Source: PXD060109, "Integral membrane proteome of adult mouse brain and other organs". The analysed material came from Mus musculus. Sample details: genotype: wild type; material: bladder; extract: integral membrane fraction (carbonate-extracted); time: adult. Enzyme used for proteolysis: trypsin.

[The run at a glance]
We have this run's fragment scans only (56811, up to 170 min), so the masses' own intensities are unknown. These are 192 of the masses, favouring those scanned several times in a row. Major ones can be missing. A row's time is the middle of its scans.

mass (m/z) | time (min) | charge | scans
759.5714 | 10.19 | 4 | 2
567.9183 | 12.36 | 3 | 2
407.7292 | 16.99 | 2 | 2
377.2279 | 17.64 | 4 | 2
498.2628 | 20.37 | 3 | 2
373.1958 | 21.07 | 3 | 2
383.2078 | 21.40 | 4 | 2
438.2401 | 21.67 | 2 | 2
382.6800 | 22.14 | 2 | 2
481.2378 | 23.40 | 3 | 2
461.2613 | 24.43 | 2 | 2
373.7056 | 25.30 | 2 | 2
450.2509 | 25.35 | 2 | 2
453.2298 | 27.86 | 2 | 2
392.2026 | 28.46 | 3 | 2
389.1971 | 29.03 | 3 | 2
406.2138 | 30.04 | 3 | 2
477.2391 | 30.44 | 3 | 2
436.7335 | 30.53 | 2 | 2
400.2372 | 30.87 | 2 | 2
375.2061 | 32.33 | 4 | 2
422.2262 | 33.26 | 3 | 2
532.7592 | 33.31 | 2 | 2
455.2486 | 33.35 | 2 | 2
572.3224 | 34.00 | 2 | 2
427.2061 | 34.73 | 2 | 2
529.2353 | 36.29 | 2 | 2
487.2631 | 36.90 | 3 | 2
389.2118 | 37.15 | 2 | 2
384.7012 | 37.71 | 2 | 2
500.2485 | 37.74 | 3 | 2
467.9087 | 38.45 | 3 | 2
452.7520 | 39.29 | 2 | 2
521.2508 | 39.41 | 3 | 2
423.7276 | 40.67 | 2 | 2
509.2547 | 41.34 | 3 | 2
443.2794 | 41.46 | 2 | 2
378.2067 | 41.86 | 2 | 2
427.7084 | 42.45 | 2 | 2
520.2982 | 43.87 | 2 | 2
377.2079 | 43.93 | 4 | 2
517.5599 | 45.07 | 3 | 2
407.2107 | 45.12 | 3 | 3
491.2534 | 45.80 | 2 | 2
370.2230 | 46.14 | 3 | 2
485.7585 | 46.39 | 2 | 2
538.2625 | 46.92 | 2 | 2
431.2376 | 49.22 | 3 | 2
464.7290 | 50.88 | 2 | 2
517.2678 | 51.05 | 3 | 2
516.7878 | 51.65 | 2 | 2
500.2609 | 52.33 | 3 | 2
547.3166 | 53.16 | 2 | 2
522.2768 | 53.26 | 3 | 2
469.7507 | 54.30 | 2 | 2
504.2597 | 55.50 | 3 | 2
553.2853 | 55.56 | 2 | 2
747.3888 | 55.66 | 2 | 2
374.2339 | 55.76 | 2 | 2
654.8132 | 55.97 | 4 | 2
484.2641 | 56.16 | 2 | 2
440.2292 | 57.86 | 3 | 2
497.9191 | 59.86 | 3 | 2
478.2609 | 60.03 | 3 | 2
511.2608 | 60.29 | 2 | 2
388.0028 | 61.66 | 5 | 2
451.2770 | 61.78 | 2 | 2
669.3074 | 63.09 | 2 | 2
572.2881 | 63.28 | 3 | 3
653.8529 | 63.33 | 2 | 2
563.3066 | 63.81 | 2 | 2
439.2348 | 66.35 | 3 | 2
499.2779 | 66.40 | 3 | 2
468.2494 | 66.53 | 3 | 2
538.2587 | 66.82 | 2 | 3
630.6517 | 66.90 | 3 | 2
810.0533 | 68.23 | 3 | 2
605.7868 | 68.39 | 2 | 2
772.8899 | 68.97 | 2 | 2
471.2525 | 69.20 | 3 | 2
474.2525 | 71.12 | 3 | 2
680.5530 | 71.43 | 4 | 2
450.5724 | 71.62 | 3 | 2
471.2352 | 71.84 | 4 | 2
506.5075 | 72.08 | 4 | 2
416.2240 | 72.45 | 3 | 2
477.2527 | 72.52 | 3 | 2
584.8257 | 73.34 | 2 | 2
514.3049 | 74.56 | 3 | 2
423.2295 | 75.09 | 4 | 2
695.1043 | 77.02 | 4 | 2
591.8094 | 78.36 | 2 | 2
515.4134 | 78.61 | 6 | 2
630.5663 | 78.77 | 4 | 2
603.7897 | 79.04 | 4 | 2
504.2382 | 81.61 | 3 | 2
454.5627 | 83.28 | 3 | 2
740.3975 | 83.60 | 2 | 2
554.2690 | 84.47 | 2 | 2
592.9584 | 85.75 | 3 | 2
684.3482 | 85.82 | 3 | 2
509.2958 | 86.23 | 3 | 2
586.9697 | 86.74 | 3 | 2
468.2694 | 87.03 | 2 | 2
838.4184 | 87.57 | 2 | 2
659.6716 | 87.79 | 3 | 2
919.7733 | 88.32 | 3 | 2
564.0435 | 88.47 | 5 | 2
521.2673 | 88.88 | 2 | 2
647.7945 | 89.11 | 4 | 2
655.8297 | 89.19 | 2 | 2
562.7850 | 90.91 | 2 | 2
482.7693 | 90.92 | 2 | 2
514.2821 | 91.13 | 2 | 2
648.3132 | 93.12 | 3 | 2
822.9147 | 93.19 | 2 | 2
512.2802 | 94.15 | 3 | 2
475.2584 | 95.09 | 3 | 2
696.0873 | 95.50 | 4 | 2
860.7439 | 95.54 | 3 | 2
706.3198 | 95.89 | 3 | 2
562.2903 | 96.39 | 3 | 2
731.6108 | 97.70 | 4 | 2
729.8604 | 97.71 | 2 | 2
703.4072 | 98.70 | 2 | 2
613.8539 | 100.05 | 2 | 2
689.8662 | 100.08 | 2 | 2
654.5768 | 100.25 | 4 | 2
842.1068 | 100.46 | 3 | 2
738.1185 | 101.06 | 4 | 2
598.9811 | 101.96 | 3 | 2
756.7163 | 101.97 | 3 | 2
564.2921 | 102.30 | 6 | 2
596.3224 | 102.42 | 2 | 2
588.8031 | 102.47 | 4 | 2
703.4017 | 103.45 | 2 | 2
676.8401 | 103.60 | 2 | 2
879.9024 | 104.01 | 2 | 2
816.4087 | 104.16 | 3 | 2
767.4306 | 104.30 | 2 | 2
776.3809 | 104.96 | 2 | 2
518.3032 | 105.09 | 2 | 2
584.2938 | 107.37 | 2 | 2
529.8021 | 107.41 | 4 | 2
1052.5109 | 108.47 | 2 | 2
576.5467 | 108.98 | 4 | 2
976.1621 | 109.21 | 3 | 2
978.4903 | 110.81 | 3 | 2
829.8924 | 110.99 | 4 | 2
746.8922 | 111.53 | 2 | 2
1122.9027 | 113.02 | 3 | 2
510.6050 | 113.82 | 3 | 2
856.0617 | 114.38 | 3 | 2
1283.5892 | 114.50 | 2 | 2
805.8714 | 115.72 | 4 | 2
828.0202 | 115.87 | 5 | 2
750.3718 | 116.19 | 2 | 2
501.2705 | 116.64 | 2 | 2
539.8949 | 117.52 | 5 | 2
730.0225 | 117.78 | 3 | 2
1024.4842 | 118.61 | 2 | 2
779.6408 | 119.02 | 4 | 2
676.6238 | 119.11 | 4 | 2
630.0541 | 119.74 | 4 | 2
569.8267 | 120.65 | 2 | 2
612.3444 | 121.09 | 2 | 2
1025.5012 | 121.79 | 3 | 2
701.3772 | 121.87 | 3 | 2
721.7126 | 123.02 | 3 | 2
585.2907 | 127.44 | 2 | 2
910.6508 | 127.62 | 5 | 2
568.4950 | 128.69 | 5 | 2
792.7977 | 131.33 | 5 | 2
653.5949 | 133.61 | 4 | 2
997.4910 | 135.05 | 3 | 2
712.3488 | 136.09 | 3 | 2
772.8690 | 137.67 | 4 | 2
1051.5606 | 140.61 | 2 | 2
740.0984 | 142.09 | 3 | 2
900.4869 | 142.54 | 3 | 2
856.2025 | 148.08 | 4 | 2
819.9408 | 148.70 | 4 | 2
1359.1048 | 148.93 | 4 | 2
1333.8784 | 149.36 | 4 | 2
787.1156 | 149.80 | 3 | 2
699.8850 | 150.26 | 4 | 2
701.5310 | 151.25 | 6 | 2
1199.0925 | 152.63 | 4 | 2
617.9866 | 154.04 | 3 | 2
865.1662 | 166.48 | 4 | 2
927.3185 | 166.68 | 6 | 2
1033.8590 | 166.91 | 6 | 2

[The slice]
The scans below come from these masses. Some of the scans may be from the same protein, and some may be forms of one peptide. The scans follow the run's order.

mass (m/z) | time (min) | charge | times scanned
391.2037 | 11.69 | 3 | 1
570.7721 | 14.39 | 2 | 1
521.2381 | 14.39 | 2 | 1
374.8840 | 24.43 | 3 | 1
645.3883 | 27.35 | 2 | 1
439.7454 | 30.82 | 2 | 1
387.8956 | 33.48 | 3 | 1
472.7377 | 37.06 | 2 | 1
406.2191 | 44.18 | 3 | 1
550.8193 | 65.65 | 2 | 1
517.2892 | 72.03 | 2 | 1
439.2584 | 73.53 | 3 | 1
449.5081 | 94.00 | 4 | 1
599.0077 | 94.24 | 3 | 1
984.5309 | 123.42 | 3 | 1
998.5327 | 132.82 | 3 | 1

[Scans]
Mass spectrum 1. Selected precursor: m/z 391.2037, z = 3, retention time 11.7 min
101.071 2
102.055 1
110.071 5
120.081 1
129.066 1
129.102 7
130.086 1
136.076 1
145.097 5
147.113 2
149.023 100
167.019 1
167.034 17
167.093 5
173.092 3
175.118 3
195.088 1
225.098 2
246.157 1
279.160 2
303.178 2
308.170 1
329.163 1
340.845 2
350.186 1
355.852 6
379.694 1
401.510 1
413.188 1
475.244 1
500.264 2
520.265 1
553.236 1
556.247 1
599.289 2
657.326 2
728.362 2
Fragment annotation:
175.118: y1 +R
520.265: y3 +C[+57.0215]K[+57.0215]
657.326: y4 +H
329.163: y4++
728.362: y5 +A
500.264: y8++ +TAV
173.092: b2 +TA
145.097: a2
110.071: immonium H
Candidate: TATAVAHC[+57.0215]K[+57.0215]R [outside chance]
From: Small ribosomal subunit protein uS9 (Rps16, P14131), if the peptide is right

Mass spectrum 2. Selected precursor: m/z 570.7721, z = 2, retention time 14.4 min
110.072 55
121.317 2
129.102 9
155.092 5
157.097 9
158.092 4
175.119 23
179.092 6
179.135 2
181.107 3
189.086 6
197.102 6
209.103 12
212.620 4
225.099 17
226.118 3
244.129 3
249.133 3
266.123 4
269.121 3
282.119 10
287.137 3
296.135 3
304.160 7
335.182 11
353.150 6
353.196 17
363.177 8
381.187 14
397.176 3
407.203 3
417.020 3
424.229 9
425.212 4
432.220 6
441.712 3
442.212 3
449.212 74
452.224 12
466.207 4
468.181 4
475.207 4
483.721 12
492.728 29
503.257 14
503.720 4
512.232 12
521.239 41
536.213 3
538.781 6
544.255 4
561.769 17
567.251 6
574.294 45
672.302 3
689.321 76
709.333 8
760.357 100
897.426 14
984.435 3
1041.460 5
Fragment annotation:
175.119: y1 +R
304.160: y2 +E
432.220: y3 +Q
503.257: y4 +A
574.294: y5 +A
689.321: y6 +D
760.357: y7 +A
449.212: y8++ +H
492.728: y9++ +S
1041.460: y10 +G
521.239: y10++
157.097: b2 +VG
244.129: b3 +S
381.187: b4 +H
452.224: b5 +A
567.251: b6 +D
483.721: b10++
158.092: y1-NH3
287.137: y2-NH3
512.232: y10-H2O++
226.118: b3-H2O
363.177: b4-H2O
475.207: b10-NH3++
129.102: a2
424.229: a5
561.769: parent-H2O++
181.107: int. HA-CO
197.102: int. SH-CO
209.103: int. HA
225.099: int. SH
282.119: int. GSH
296.135: int. SHA
110.072: immonium H
Candidate: VGSHADAAQER [secure]
From: Caveolae-associated protein 3 (Cavin3, Q91VJ2)

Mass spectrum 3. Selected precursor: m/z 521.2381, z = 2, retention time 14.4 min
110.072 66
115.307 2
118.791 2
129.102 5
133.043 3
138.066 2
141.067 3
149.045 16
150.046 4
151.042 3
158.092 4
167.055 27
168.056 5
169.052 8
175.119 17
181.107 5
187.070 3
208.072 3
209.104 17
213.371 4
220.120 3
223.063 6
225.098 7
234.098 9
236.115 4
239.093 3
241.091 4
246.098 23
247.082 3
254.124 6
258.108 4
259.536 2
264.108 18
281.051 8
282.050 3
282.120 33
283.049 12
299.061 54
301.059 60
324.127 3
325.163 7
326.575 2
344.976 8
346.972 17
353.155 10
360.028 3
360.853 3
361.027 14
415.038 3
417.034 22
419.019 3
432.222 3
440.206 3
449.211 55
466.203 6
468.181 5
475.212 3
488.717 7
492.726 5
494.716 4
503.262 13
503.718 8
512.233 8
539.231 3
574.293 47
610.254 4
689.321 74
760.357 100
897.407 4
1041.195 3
Against scan 2, this peptide measures about 99.07 Da lighter. Shared peaks include scan 2's y1, y3, y4, y5, y6, y7, y8++ and y9++. Shifted by that mass: scan 2's b4 to 282.120 (b3 here), b5 to 353.155 (b4 here), b6 to 468.181 (b5 here).
Fragment annotation:
175.119: y1 +R
432.222: y3 +QE
503.262: y4 +A
574.293: y5 +A
689.321: y6 +D
760.357: y7 +A
897.407: y8 +H
449.211: y8++
492.726: y9++ +S
282.120: b3 +GSH
353.155: b4 +A
468.181: b5 +D
610.254: b7 +AA
158.092: y1-NH3
440.206: y8-H2O++
264.108: b3-H2O
254.124: a3
325.163: a4
512.233: parent-H2O++
181.107: int. HA-CO
187.070: int. AD
209.104: int. HA
225.098: int. SH
258.108: int. QE
110.072: immonium H
Candidate: GSHADAAQER [secure]
From: Caveolae-associated protein 3 (Cavin3, Q91VJ2)

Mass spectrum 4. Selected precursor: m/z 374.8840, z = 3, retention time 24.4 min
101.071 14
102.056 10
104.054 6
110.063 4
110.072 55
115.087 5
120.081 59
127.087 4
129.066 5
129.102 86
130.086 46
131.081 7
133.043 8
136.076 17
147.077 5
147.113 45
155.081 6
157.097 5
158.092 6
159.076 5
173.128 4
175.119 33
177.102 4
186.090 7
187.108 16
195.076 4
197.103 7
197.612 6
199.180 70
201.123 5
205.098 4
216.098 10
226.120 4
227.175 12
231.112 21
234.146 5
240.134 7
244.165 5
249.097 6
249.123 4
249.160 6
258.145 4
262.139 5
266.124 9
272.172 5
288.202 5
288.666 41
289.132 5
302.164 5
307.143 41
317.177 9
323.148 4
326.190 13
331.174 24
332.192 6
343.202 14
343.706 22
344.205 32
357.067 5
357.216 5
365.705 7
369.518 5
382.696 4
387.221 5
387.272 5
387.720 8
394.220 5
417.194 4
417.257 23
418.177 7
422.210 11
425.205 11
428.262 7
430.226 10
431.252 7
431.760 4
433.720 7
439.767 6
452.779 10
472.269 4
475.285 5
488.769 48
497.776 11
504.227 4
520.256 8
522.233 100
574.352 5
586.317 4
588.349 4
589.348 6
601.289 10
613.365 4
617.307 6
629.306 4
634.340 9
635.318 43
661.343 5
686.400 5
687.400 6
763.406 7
Fragment annotation:
147.113: y1 +K
262.139: y2 +D
472.269: y4 +PL
234.146: b4++
326.190: b6++ +PS
431.252: b8++ +PL
488.769: b9++ +D
129.102: y1-H2O
130.086: y1-NH3
357.216: y3-H2O
197.103: b2-NH3
634.340: b6-NH3
317.177: b6-H2O++
365.705: b7-H2O++
Candidate: GRPRPSPLDK [probable]
From: Inverted formin-2 (Inf2, Q0GNC1)

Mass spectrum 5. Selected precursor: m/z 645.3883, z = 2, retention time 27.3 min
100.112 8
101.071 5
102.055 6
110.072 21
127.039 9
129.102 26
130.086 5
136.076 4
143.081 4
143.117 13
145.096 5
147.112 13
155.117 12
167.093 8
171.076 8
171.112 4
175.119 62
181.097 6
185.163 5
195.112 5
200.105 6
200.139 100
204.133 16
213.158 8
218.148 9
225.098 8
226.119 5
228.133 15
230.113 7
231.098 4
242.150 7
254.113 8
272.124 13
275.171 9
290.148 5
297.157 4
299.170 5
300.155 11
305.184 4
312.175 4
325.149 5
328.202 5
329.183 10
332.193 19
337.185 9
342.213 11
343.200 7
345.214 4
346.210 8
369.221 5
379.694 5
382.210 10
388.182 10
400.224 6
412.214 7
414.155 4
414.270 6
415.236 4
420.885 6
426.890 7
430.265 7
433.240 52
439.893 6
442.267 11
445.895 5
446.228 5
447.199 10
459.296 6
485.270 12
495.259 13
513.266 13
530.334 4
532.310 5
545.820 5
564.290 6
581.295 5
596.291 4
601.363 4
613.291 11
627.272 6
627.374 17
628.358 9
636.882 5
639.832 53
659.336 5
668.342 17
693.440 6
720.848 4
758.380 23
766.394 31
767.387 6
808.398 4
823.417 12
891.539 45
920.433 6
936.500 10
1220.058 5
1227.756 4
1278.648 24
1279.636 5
Fragment annotation:
175.119: y1 +R
369.221: y3 +PP
693.440: y6 +PVK
891.539: y8 +PT
545.820: y10++ +AQ
200.139: b2 +KA
299.170: b6++
382.210: b4-NH3
636.882: parent-NH3++
297.157: int. AQP
101.071: immonium Q
Candidate: KAAQPTPVKPPR [probable]
From: Caveolae-associated protein 3 (Cavin3, Q91VJ2)

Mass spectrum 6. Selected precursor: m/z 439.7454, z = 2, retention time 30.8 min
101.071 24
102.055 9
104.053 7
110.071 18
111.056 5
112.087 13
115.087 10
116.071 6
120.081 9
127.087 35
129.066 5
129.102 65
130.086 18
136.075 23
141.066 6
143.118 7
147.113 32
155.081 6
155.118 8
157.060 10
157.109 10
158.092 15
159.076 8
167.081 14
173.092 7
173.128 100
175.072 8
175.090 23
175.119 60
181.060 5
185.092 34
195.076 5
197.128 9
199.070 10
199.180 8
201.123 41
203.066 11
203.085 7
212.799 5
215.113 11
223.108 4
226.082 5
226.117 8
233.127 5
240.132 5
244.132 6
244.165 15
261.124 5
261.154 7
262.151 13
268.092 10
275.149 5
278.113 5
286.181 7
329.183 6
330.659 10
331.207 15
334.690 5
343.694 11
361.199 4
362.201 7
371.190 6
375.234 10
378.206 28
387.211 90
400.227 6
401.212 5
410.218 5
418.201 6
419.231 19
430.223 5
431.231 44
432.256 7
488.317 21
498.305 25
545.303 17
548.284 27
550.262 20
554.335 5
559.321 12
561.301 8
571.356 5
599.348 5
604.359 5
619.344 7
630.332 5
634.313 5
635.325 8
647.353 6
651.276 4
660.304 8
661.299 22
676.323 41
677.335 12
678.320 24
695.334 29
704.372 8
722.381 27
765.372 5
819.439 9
Fragment annotation:
175.119: y1 +R
331.207: y3 +VG
559.321: y5 +VE
722.381: y6 +Y
548.284: b4
647.353: b5 +V
704.372: b6 +G
157.109: y1-H2O
158.092: y1-NH3
215.113: y2-NH3
630.332: b5-NH3
431.231: parent-NH3++
102.055: immonium E
112.087: immonium R-NH3
136.075: immonium Y
Candidate: RYVEVGR [secure]
From: Large ribosomal subunit protein eL14 (Rpl14, Q9CR57)

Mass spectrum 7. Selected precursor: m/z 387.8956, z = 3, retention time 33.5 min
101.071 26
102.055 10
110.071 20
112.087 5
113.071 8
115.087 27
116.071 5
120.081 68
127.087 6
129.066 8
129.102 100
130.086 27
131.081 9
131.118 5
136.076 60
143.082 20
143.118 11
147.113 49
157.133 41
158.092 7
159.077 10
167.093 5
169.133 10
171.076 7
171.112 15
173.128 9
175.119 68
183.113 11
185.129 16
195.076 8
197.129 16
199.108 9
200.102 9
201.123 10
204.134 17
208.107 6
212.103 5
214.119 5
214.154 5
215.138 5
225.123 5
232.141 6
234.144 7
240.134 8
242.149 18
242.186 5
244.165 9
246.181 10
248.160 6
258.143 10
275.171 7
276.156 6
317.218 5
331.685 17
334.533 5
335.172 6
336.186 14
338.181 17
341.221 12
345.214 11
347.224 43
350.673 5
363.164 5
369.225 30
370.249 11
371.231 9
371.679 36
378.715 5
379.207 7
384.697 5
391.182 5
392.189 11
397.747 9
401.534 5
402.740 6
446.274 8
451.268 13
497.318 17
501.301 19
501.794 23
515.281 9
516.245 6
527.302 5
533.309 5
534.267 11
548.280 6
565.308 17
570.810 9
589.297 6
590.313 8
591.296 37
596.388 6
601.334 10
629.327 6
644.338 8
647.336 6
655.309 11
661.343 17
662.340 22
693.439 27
Compared with scan 5, the neutral mass is about 128.10 Da lighter. Recurring here: scan 5's y1, y3 and y6.
Fragment annotation:
175.119: y1 +R
369.225: y3 +PP
497.318: y4 +K
596.388: y5 +V
693.439: y6 +P
347.224: y6++
397.747: y7++ +T
446.274: y8++ +P
143.082: b2 +AA
158.092: y1-NH3
501.301: y9-H2O++
501.794: y9-NH3++
548.280: b6-H2O
115.087: a2
101.071: immonium Q
112.087: immonium R-NH3
Candidate: AAQPTPVKPPR [secure]
From: Caveolae-associated protein 3 (Cavin3, Q91VJ2)

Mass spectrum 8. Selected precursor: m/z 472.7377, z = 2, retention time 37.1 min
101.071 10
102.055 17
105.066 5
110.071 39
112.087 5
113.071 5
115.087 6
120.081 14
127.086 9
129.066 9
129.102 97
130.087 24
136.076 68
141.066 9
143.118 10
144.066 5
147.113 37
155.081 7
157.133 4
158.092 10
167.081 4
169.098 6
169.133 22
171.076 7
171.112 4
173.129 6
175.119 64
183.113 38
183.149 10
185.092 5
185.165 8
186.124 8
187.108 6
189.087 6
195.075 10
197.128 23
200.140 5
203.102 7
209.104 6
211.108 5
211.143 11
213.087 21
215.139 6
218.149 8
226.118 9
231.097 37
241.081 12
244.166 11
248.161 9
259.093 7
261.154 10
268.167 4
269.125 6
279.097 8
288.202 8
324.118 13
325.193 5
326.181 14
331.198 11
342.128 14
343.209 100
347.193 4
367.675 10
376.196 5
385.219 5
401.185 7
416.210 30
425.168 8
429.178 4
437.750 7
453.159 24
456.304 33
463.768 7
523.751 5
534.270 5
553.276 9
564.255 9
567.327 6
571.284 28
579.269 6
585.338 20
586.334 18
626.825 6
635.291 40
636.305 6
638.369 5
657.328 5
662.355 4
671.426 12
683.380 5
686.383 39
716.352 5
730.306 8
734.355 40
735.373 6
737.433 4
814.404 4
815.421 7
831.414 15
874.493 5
Fragment annotation:
175.119: y1 +R
343.209: y3 +PA
585.338: y5 +EI
686.383: y6 +T
815.421: y7 +E
259.093: b2 +EE
158.092: y1-NH3
326.181: y3-NH3
567.327: y5-H2O
241.081: b2-H2O
342.128: b3-H2O
102.055: a1
231.097: a2
112.087: immonium R-NH3
Candidate: EETEIPAR [secure]
From: Caveolae-associated protein 3 (Cavin3, Q91VJ2)

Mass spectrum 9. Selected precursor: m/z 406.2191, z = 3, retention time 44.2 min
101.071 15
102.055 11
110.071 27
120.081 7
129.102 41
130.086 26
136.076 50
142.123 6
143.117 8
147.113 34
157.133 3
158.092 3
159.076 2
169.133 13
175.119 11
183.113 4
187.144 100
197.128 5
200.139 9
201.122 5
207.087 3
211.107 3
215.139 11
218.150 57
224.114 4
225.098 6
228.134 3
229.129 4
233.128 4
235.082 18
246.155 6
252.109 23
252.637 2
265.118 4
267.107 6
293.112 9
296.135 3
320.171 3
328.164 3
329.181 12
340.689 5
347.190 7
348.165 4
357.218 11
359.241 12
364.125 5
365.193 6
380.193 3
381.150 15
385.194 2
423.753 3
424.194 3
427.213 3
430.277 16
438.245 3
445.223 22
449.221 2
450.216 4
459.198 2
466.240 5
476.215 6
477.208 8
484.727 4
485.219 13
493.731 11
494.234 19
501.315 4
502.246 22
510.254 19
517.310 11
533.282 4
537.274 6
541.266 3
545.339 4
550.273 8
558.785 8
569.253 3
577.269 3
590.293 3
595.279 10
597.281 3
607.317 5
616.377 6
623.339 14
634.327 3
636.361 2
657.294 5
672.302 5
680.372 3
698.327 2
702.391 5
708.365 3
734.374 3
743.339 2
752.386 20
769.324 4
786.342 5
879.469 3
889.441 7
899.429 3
Fragment annotation:
175.119: y1 +R
246.155: y2 +A
359.241: y3 +L
430.277: y4 +A
517.310: y5 +S
680.372: y6 +Y
340.689: y6++
879.469: y8 +AQ
201.122: b2 +IS
537.274: b5 +HAQ
158.092: y1-NH3
229.129: y2-NH3
183.113: b2-H2O
320.171: b3-H2O
101.071: immonium Q
110.071: immonium H
136.076: immonium Y
Candidate: ISHAQYSALAR [secure]
From: Syntaxin-11 (Stx11, Q9D3G5)
Likely interfering peptide: TLNHEIYEAK/3 at m/z 406.54, with y1 147.113, b2 215.139, y2 218.150, b3 329.181, y3 347.190, b4 466.240, y4 510.254, y5 623.339, b6 708.365, y6 752.386, y7 889.441

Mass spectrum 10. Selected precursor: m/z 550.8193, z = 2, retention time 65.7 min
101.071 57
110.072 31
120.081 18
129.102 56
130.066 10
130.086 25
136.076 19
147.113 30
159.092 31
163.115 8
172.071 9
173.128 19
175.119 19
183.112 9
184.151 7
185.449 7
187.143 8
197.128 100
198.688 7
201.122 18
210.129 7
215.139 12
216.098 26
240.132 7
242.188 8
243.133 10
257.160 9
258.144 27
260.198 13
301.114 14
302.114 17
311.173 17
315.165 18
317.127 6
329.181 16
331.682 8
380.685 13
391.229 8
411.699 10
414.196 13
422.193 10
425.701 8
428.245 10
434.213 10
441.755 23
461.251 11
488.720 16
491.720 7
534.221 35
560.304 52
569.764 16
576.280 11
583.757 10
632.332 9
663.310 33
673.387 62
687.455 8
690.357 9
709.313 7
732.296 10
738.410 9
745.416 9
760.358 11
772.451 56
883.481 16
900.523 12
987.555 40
Fragment annotation:
147.113: y1 +K
260.198: y2 +I
560.304: y5 +GNE
673.387: y6 +L
772.451: y7 +V
900.523: y8 +Q
987.555: y9 +S
201.122: b2 +IS
329.181: b3 +Q
428.245: b4 +V
129.102: y1-H2O
130.086: y1-NH3
242.188: y2-H2O
883.481: y8-NH3
441.755: y8-H2O++
183.112: b2-H2O
311.173: b3-H2O
173.128: a2
301.114: int. GNE
315.165: int. SQV
414.196: int. LGNE
101.071: immonium Q
Candidate: ISQVLGNEIK [secure]
From: Tumor protein p53-inducible protein 11 (Trp53i11, Q4QQM4)

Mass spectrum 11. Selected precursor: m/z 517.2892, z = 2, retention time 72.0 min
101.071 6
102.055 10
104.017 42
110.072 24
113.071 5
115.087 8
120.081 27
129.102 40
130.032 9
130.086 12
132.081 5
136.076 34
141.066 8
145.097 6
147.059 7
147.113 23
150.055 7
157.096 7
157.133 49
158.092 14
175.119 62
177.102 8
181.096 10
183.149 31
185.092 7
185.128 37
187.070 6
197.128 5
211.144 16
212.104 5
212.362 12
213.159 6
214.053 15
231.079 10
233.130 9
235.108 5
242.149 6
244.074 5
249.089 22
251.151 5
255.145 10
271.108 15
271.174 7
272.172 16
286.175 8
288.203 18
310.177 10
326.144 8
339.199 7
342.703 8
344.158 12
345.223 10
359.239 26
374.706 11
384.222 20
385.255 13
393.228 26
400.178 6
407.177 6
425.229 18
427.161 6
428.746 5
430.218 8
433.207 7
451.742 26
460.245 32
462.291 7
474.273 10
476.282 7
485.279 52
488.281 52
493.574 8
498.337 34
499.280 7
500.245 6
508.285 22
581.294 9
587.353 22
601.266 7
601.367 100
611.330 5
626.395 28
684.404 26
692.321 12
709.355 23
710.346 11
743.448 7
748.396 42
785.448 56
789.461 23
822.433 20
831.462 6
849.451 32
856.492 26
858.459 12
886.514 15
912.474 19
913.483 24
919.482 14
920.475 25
Fragment annotation:
175.119: y1 +R
288.203: y2 +L
359.239: y3 +A
488.281: y4 +E
601.367: y5 +L
748.396: y6 +M[+15.9949]
374.706: y6++
849.451: y7 +T
425.229: y7++
920.475: y8 +A
185.128: b2 +LA
286.175: b3 +T
433.207: b4 +M[+15.9949]
158.092: y1-NH3
271.174: y2-NH3
684.404: y6-CH4SO
342.703: y6-CH4SO++
785.448: y7-CH4SO
393.228: y7-CH4SO++
856.492: y8-CH4SO
451.742: y8-H2O++
157.133: a2
508.285: parent-H2O++
102.055: immonium E
Candidate: LATM[+15.9949]LEALR [secure]
From: Caveolae-associated protein 3 (Cavin3, Q91VJ2)
Likely interfering peptide: M[+15.9949]PYQILPR/2 at m/z 517.28, with y2 272.172, y3 385.255, y4 498.337, y5 626.395, y6 789.461, y7 886.514

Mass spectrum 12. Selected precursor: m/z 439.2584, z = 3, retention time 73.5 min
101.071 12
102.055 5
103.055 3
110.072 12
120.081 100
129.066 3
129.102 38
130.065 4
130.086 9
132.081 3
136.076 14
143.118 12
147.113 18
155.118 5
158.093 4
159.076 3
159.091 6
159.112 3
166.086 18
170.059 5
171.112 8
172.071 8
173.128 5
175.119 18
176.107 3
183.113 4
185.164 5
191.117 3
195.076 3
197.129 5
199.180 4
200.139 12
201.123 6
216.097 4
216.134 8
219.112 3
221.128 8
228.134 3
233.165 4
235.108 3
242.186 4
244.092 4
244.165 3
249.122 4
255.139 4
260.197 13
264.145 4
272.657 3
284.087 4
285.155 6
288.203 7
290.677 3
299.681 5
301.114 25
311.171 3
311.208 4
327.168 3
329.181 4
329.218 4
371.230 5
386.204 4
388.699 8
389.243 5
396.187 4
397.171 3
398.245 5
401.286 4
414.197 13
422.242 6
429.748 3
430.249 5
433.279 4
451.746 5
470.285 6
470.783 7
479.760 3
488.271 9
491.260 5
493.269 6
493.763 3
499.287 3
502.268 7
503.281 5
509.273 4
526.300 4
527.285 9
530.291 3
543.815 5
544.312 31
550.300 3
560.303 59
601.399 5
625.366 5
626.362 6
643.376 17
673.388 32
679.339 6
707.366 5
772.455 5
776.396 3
Relative to scan 10, this peptide measures about 215.13 Da heavier. The peaks in common include that scan's y1, y2, y5, y6 and y7. Shifted by that mass: that scan's b3 to 544.312 (b5 here), b4 to 643.376 (b6 here).
Fragment annotation:
147.113: y1 +K
260.197: y2 +I
389.243: y3 +E
503.281: y4 +N
560.303: y5 +G
673.388: y6 +L
772.455: y7 +V
216.134: b2 +SK
329.218: b3 +I
544.312: b5 +SQ
272.657: b5++
643.376: b6 +V
129.102: y1-H2O
130.086: y1-NH3
242.186: y2-H2O
371.230: y3-H2O
311.208: b3-H2O
526.300: b5-H2O
527.285: b5-NH3
264.145: b5-NH3++
625.366: b6-H2O
285.155: int. LGN
301.114: int. GNE
311.171: int. ISQ-H2O
329.181: int. ISQ
414.197: int. LGNE
101.071: immonium Q
102.055: immonium E
Candidate: SKISQVLGNEIK [secure]
From: Tumor protein p53-inducible protein 11 (Trp53i11, Q4QQM4)

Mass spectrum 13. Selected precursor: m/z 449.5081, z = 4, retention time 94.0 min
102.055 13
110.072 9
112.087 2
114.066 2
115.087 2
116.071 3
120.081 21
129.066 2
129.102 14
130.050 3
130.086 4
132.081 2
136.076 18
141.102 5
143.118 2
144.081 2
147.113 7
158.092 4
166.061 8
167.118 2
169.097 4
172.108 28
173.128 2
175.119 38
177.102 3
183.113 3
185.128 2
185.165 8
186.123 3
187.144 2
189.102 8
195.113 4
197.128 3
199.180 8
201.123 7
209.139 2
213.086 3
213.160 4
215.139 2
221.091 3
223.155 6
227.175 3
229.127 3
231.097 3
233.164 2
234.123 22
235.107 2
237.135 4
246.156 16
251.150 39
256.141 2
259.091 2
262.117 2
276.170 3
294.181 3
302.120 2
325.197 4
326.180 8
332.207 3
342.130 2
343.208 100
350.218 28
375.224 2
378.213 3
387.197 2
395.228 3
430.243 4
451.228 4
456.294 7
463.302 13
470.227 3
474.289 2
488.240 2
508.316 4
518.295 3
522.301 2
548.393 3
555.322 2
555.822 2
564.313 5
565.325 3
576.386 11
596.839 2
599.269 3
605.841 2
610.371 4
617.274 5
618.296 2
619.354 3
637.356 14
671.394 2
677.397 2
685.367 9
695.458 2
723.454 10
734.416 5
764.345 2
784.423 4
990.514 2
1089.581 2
Fragment annotation:
175.119: y1 +R
246.156: y2 +A
343.208: y3 +P
172.108: y3++
456.294: y4 +I
251.150: b2 +LH
350.218: b3 +V
463.302: b4 +L
576.386: b5 +L
723.454: b6 +F
555.322: b9++ +KEE
605.841: b10++ +T
158.092: y1-NH3
229.127: y2-NH3
325.197: y3-H2O
326.180: y3-NH3
332.207: b3-H2O
596.839: b10-H2O++
223.155: a2
548.393: a5
695.458: a6
141.102: int. PA-CO
169.097: int. PA
185.165: int. VL-CO
199.180: int. LL-CO
209.139: int. HV-CO
213.086: int. ET-H2O
213.160: int. VL
227.175: int. LL
231.097: int. ET
237.135: int. HV
259.091: int. EE
276.170: int. FK
518.295: int. LFKE
102.055: immonium E
110.072: immonium H
112.087: immonium R-NH3
120.081: immonium F
555.822: b9++ iso1
Candidate: LHVLLFKEETEIPAR [secure]
From: Caveolae-associated protein 3 (Cavin3, Q91VJ2)

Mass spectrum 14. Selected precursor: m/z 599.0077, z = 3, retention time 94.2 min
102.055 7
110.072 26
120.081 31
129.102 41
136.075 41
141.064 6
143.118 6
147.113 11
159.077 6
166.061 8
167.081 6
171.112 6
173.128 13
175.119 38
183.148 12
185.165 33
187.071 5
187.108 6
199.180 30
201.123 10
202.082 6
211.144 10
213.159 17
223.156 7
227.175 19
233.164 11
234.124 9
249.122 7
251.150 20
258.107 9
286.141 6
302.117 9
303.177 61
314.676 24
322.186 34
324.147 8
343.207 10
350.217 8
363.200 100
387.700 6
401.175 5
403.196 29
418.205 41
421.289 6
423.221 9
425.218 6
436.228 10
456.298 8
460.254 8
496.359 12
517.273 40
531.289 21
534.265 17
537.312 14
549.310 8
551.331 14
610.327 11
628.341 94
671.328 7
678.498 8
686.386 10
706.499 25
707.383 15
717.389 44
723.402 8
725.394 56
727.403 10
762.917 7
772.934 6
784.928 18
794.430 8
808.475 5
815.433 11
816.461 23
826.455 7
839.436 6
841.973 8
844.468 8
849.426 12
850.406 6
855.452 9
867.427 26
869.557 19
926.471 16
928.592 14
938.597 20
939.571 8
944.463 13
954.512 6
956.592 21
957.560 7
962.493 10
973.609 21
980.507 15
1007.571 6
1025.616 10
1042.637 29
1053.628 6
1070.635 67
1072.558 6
The same neutral mass as scan 13, in a different charge state and at about the same time. The peaks in common include scan 13's b2, b3, y1, y3 and y4.
Fragment annotation:
175.119: y1 +R
343.207: y3 +PA
456.298: y4 +I
686.386: y6 +TE
815.433: y7 +E
944.463: y8 +E
1072.558: y9 +K
610.327: y10++ +F
723.402: y12++ +LL
772.934: y13++ +V
251.150: b2 +LH
350.217: b3 +V
926.471: y8-H2O
223.156: a2
102.055: immonium E
110.072: immonium H
120.081: immonium F
Candidate: LHVLLFKEETEIPAR [probable]
From: Caveolae-associated protein 3 (Cavin3, Q91VJ2)
Likely interfering peptide: HAQVISSSGIVSLGIGDR/3 at m/z 599.33, with b4 436.228, y5 517.273, b5 549.310, y7 717.389, y8 816.461, b9 867.427, b10 980.507

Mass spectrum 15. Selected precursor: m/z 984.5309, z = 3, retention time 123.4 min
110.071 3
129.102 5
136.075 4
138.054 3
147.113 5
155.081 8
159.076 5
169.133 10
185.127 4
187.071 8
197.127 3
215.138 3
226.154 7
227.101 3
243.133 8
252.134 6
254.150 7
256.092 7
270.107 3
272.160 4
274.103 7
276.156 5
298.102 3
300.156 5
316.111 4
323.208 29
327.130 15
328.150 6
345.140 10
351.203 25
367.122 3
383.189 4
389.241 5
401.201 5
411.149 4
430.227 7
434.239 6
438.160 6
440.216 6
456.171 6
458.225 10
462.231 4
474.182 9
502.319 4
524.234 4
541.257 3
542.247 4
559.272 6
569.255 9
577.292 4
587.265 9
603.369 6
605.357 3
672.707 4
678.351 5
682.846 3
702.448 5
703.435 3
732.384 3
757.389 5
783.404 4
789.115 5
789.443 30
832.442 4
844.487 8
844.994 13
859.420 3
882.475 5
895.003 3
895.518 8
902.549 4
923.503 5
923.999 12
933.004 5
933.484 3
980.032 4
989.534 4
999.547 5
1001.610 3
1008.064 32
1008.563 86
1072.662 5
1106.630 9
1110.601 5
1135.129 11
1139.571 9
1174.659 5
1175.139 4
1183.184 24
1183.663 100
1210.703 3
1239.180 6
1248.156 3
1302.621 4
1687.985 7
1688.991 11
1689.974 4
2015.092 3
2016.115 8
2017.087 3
Fragment annotation:
147.113: y1 +K
276.156: y2 +E
389.241: y3 +L
502.319: y4 +L
603.369: y5 +T
702.448: y6 +V
902.549: y8 +TV
1001.610: y9 +V
1072.662: y10 +A
605.357: y11++ +H
703.435: y13++ +PV
1687.985: y17
844.487: y17++
895.003: y18++ +T
2015.092: y20 +PE
1008.064: y20++
187.071: b2 +GE
274.103: b3 +S
345.140: b4 +A
458.225: b5 +L
587.265: b6 +E
129.102: y1-H2O
999.547: y20-NH3++
1174.659: y24-NH3++
1239.180: y25-NH3++
256.092: b3-H2O
327.130: b4-H2O
440.216: b5-H2O
569.255: b6-H2O
159.076: a2
430.227: a5
559.272: a6
252.134: int. PGP
254.150: int. GPV
272.160: int. SAL
328.150: int. PET
351.203: int. PGPV
401.201: int. ESAL
110.071: immonium H
844.994: y17++ iso1
1688.991: y17 iso1
Candidate: GESALEPGPVPETPAGGPVHAVTVVTLLEK [secure]
From: Caveolae-associated protein 3 (Cavin3, Q91VJ2)

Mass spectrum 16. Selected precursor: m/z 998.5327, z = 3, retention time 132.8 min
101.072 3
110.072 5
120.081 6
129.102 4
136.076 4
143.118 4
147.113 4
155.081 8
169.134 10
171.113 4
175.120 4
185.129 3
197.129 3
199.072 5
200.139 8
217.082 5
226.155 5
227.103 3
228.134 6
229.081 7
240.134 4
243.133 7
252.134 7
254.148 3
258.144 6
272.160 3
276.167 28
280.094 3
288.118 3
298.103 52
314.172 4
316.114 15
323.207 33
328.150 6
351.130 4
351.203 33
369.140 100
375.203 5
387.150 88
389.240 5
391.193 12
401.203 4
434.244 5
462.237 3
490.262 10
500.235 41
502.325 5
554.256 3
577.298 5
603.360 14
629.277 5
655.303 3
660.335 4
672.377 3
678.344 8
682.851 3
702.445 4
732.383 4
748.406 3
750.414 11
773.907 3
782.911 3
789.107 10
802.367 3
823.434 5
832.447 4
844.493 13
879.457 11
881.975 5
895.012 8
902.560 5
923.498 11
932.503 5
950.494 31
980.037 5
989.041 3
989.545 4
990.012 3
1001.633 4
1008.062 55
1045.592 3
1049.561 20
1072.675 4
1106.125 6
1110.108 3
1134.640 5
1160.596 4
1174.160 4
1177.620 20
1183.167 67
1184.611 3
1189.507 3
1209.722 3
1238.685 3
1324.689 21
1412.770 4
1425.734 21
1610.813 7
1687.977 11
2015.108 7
Compared with scan 15, the neutral mass is about 42.01 Da heavier. Shared peaks include that scan's y6, y8, y10, y17, y17++, y18++, y20 and y20++. Shifted by that mass: scan 15's b2 to 229.081, b3 to 316.114, b4 to 387.150, b5 to 500.235, b6 to 629.277.
Fragment annotation:
147.113: y1 +K
389.240: y3 +LE
502.325: y4 +L
702.445: y6 +VT
902.560: y8 +TV
1001.633: y9 +V
1072.675: y10 +A
1209.722: y11 +H
1687.977: y17
844.493: y17++
895.012: y18++ +T
2015.108: y20 +PE
1008.062: y20++
1106.125: y22++ +PV
1134.640: y23++ +G
1183.167: y24++ +P
229.081: b2 +[+42.0106]-GE
316.114: b3 +S
387.150: b4 +A
500.235: b5 +L
629.277: b6 +E
129.102: y1-H2O
258.144: y2-H2O
1174.160: y24-H2O++
1238.685: y25-H2O++
298.103: b3-H2O
369.140: b4-H2O
288.118: a3
155.081: int. PG
169.134: int. PV-CO
185.129: int. AL
197.129: int. PV
199.072: int. ES-H2O
217.082: int. ES
227.103: int. EP
243.133: int. LE
252.134: int. PGP
254.148: int. GPV
272.160: int. SAL
314.172: int. ALE
328.150: int. PET
351.203: int. PGPV
401.203: int. ESAL
577.298: int. PGPVPE
110.072: immonium H
Candidate: [+42.0106]-GESALEPGPVPETPAGGPVHAVTVVTLLEK [secure]
From: Caveolae-associated protein 3 (Cavin3, Q91VJ2)
Likely interfering peptide: GLSEGQTFQVAEFIVDTR/2 at m/z 999.00, with b2 171.113, y1 175.120, y2 276.167, y3 391.193, y4 490.262, y6 750.414, y7 879.457, y8 950.494, y9 1049.561, y10 1177.620, y11 1324.689, y12 1425.734, y14 1610.813

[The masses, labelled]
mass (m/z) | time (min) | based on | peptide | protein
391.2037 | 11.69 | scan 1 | TATAVAHC[+57.0215]K[+57.0215]R (only a guess) | Rps16, if the peptide is right
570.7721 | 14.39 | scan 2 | VGSHADAAQER | Cavin3
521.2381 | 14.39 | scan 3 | GSHADAAQER | Cavin3
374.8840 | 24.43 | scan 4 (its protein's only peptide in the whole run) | GRPRPSPLDK | Inf2 (rests on one peptide)
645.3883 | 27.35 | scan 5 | KAAQPTPVKPPR | Cavin3
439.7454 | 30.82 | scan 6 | RYVEVGR | Rpl14
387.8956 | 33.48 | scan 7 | AAQPTPVKPPR | Cavin3
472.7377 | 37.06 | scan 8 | EETEIPAR | Cavin3
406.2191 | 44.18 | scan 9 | ISHAQYSALAR | Stx11
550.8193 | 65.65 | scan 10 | ISQVLGNEIK | Trp53i11
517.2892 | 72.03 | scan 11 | LATM[+15.9949]LEALR | Cavin3
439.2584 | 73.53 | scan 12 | SKISQVLGNEIK | Trp53i11
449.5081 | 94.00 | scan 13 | LHVLLFKEETEIPAR | Cavin3
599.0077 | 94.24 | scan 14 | LHVLLFKEETEIPAR | Cavin3
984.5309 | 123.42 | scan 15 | GESALEPGPVPETPAGGPVHAVTVVTLLEK | Cavin3
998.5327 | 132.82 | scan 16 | [+42.0106]-GESALEPGPVPETPAGGPVHAVTVVTLLEK | Cavin3

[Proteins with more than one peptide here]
- Scans 2, 3, 5, 7, 8, 11, 13, 14, 15 and 16: 8 peptides of Caveolae-associated protein 3 (Cavin3, Q91VJ2). These scans cover residues 2-40, 88-98, 122-136 and 197-208 of its 260 residues.
- Scans 10 and 12: 2 peptides of Tumor protein p53-inducible protein 11 (Trp53i11, Q4QQM4). These scans cover residues 42-53 of its 189 residues.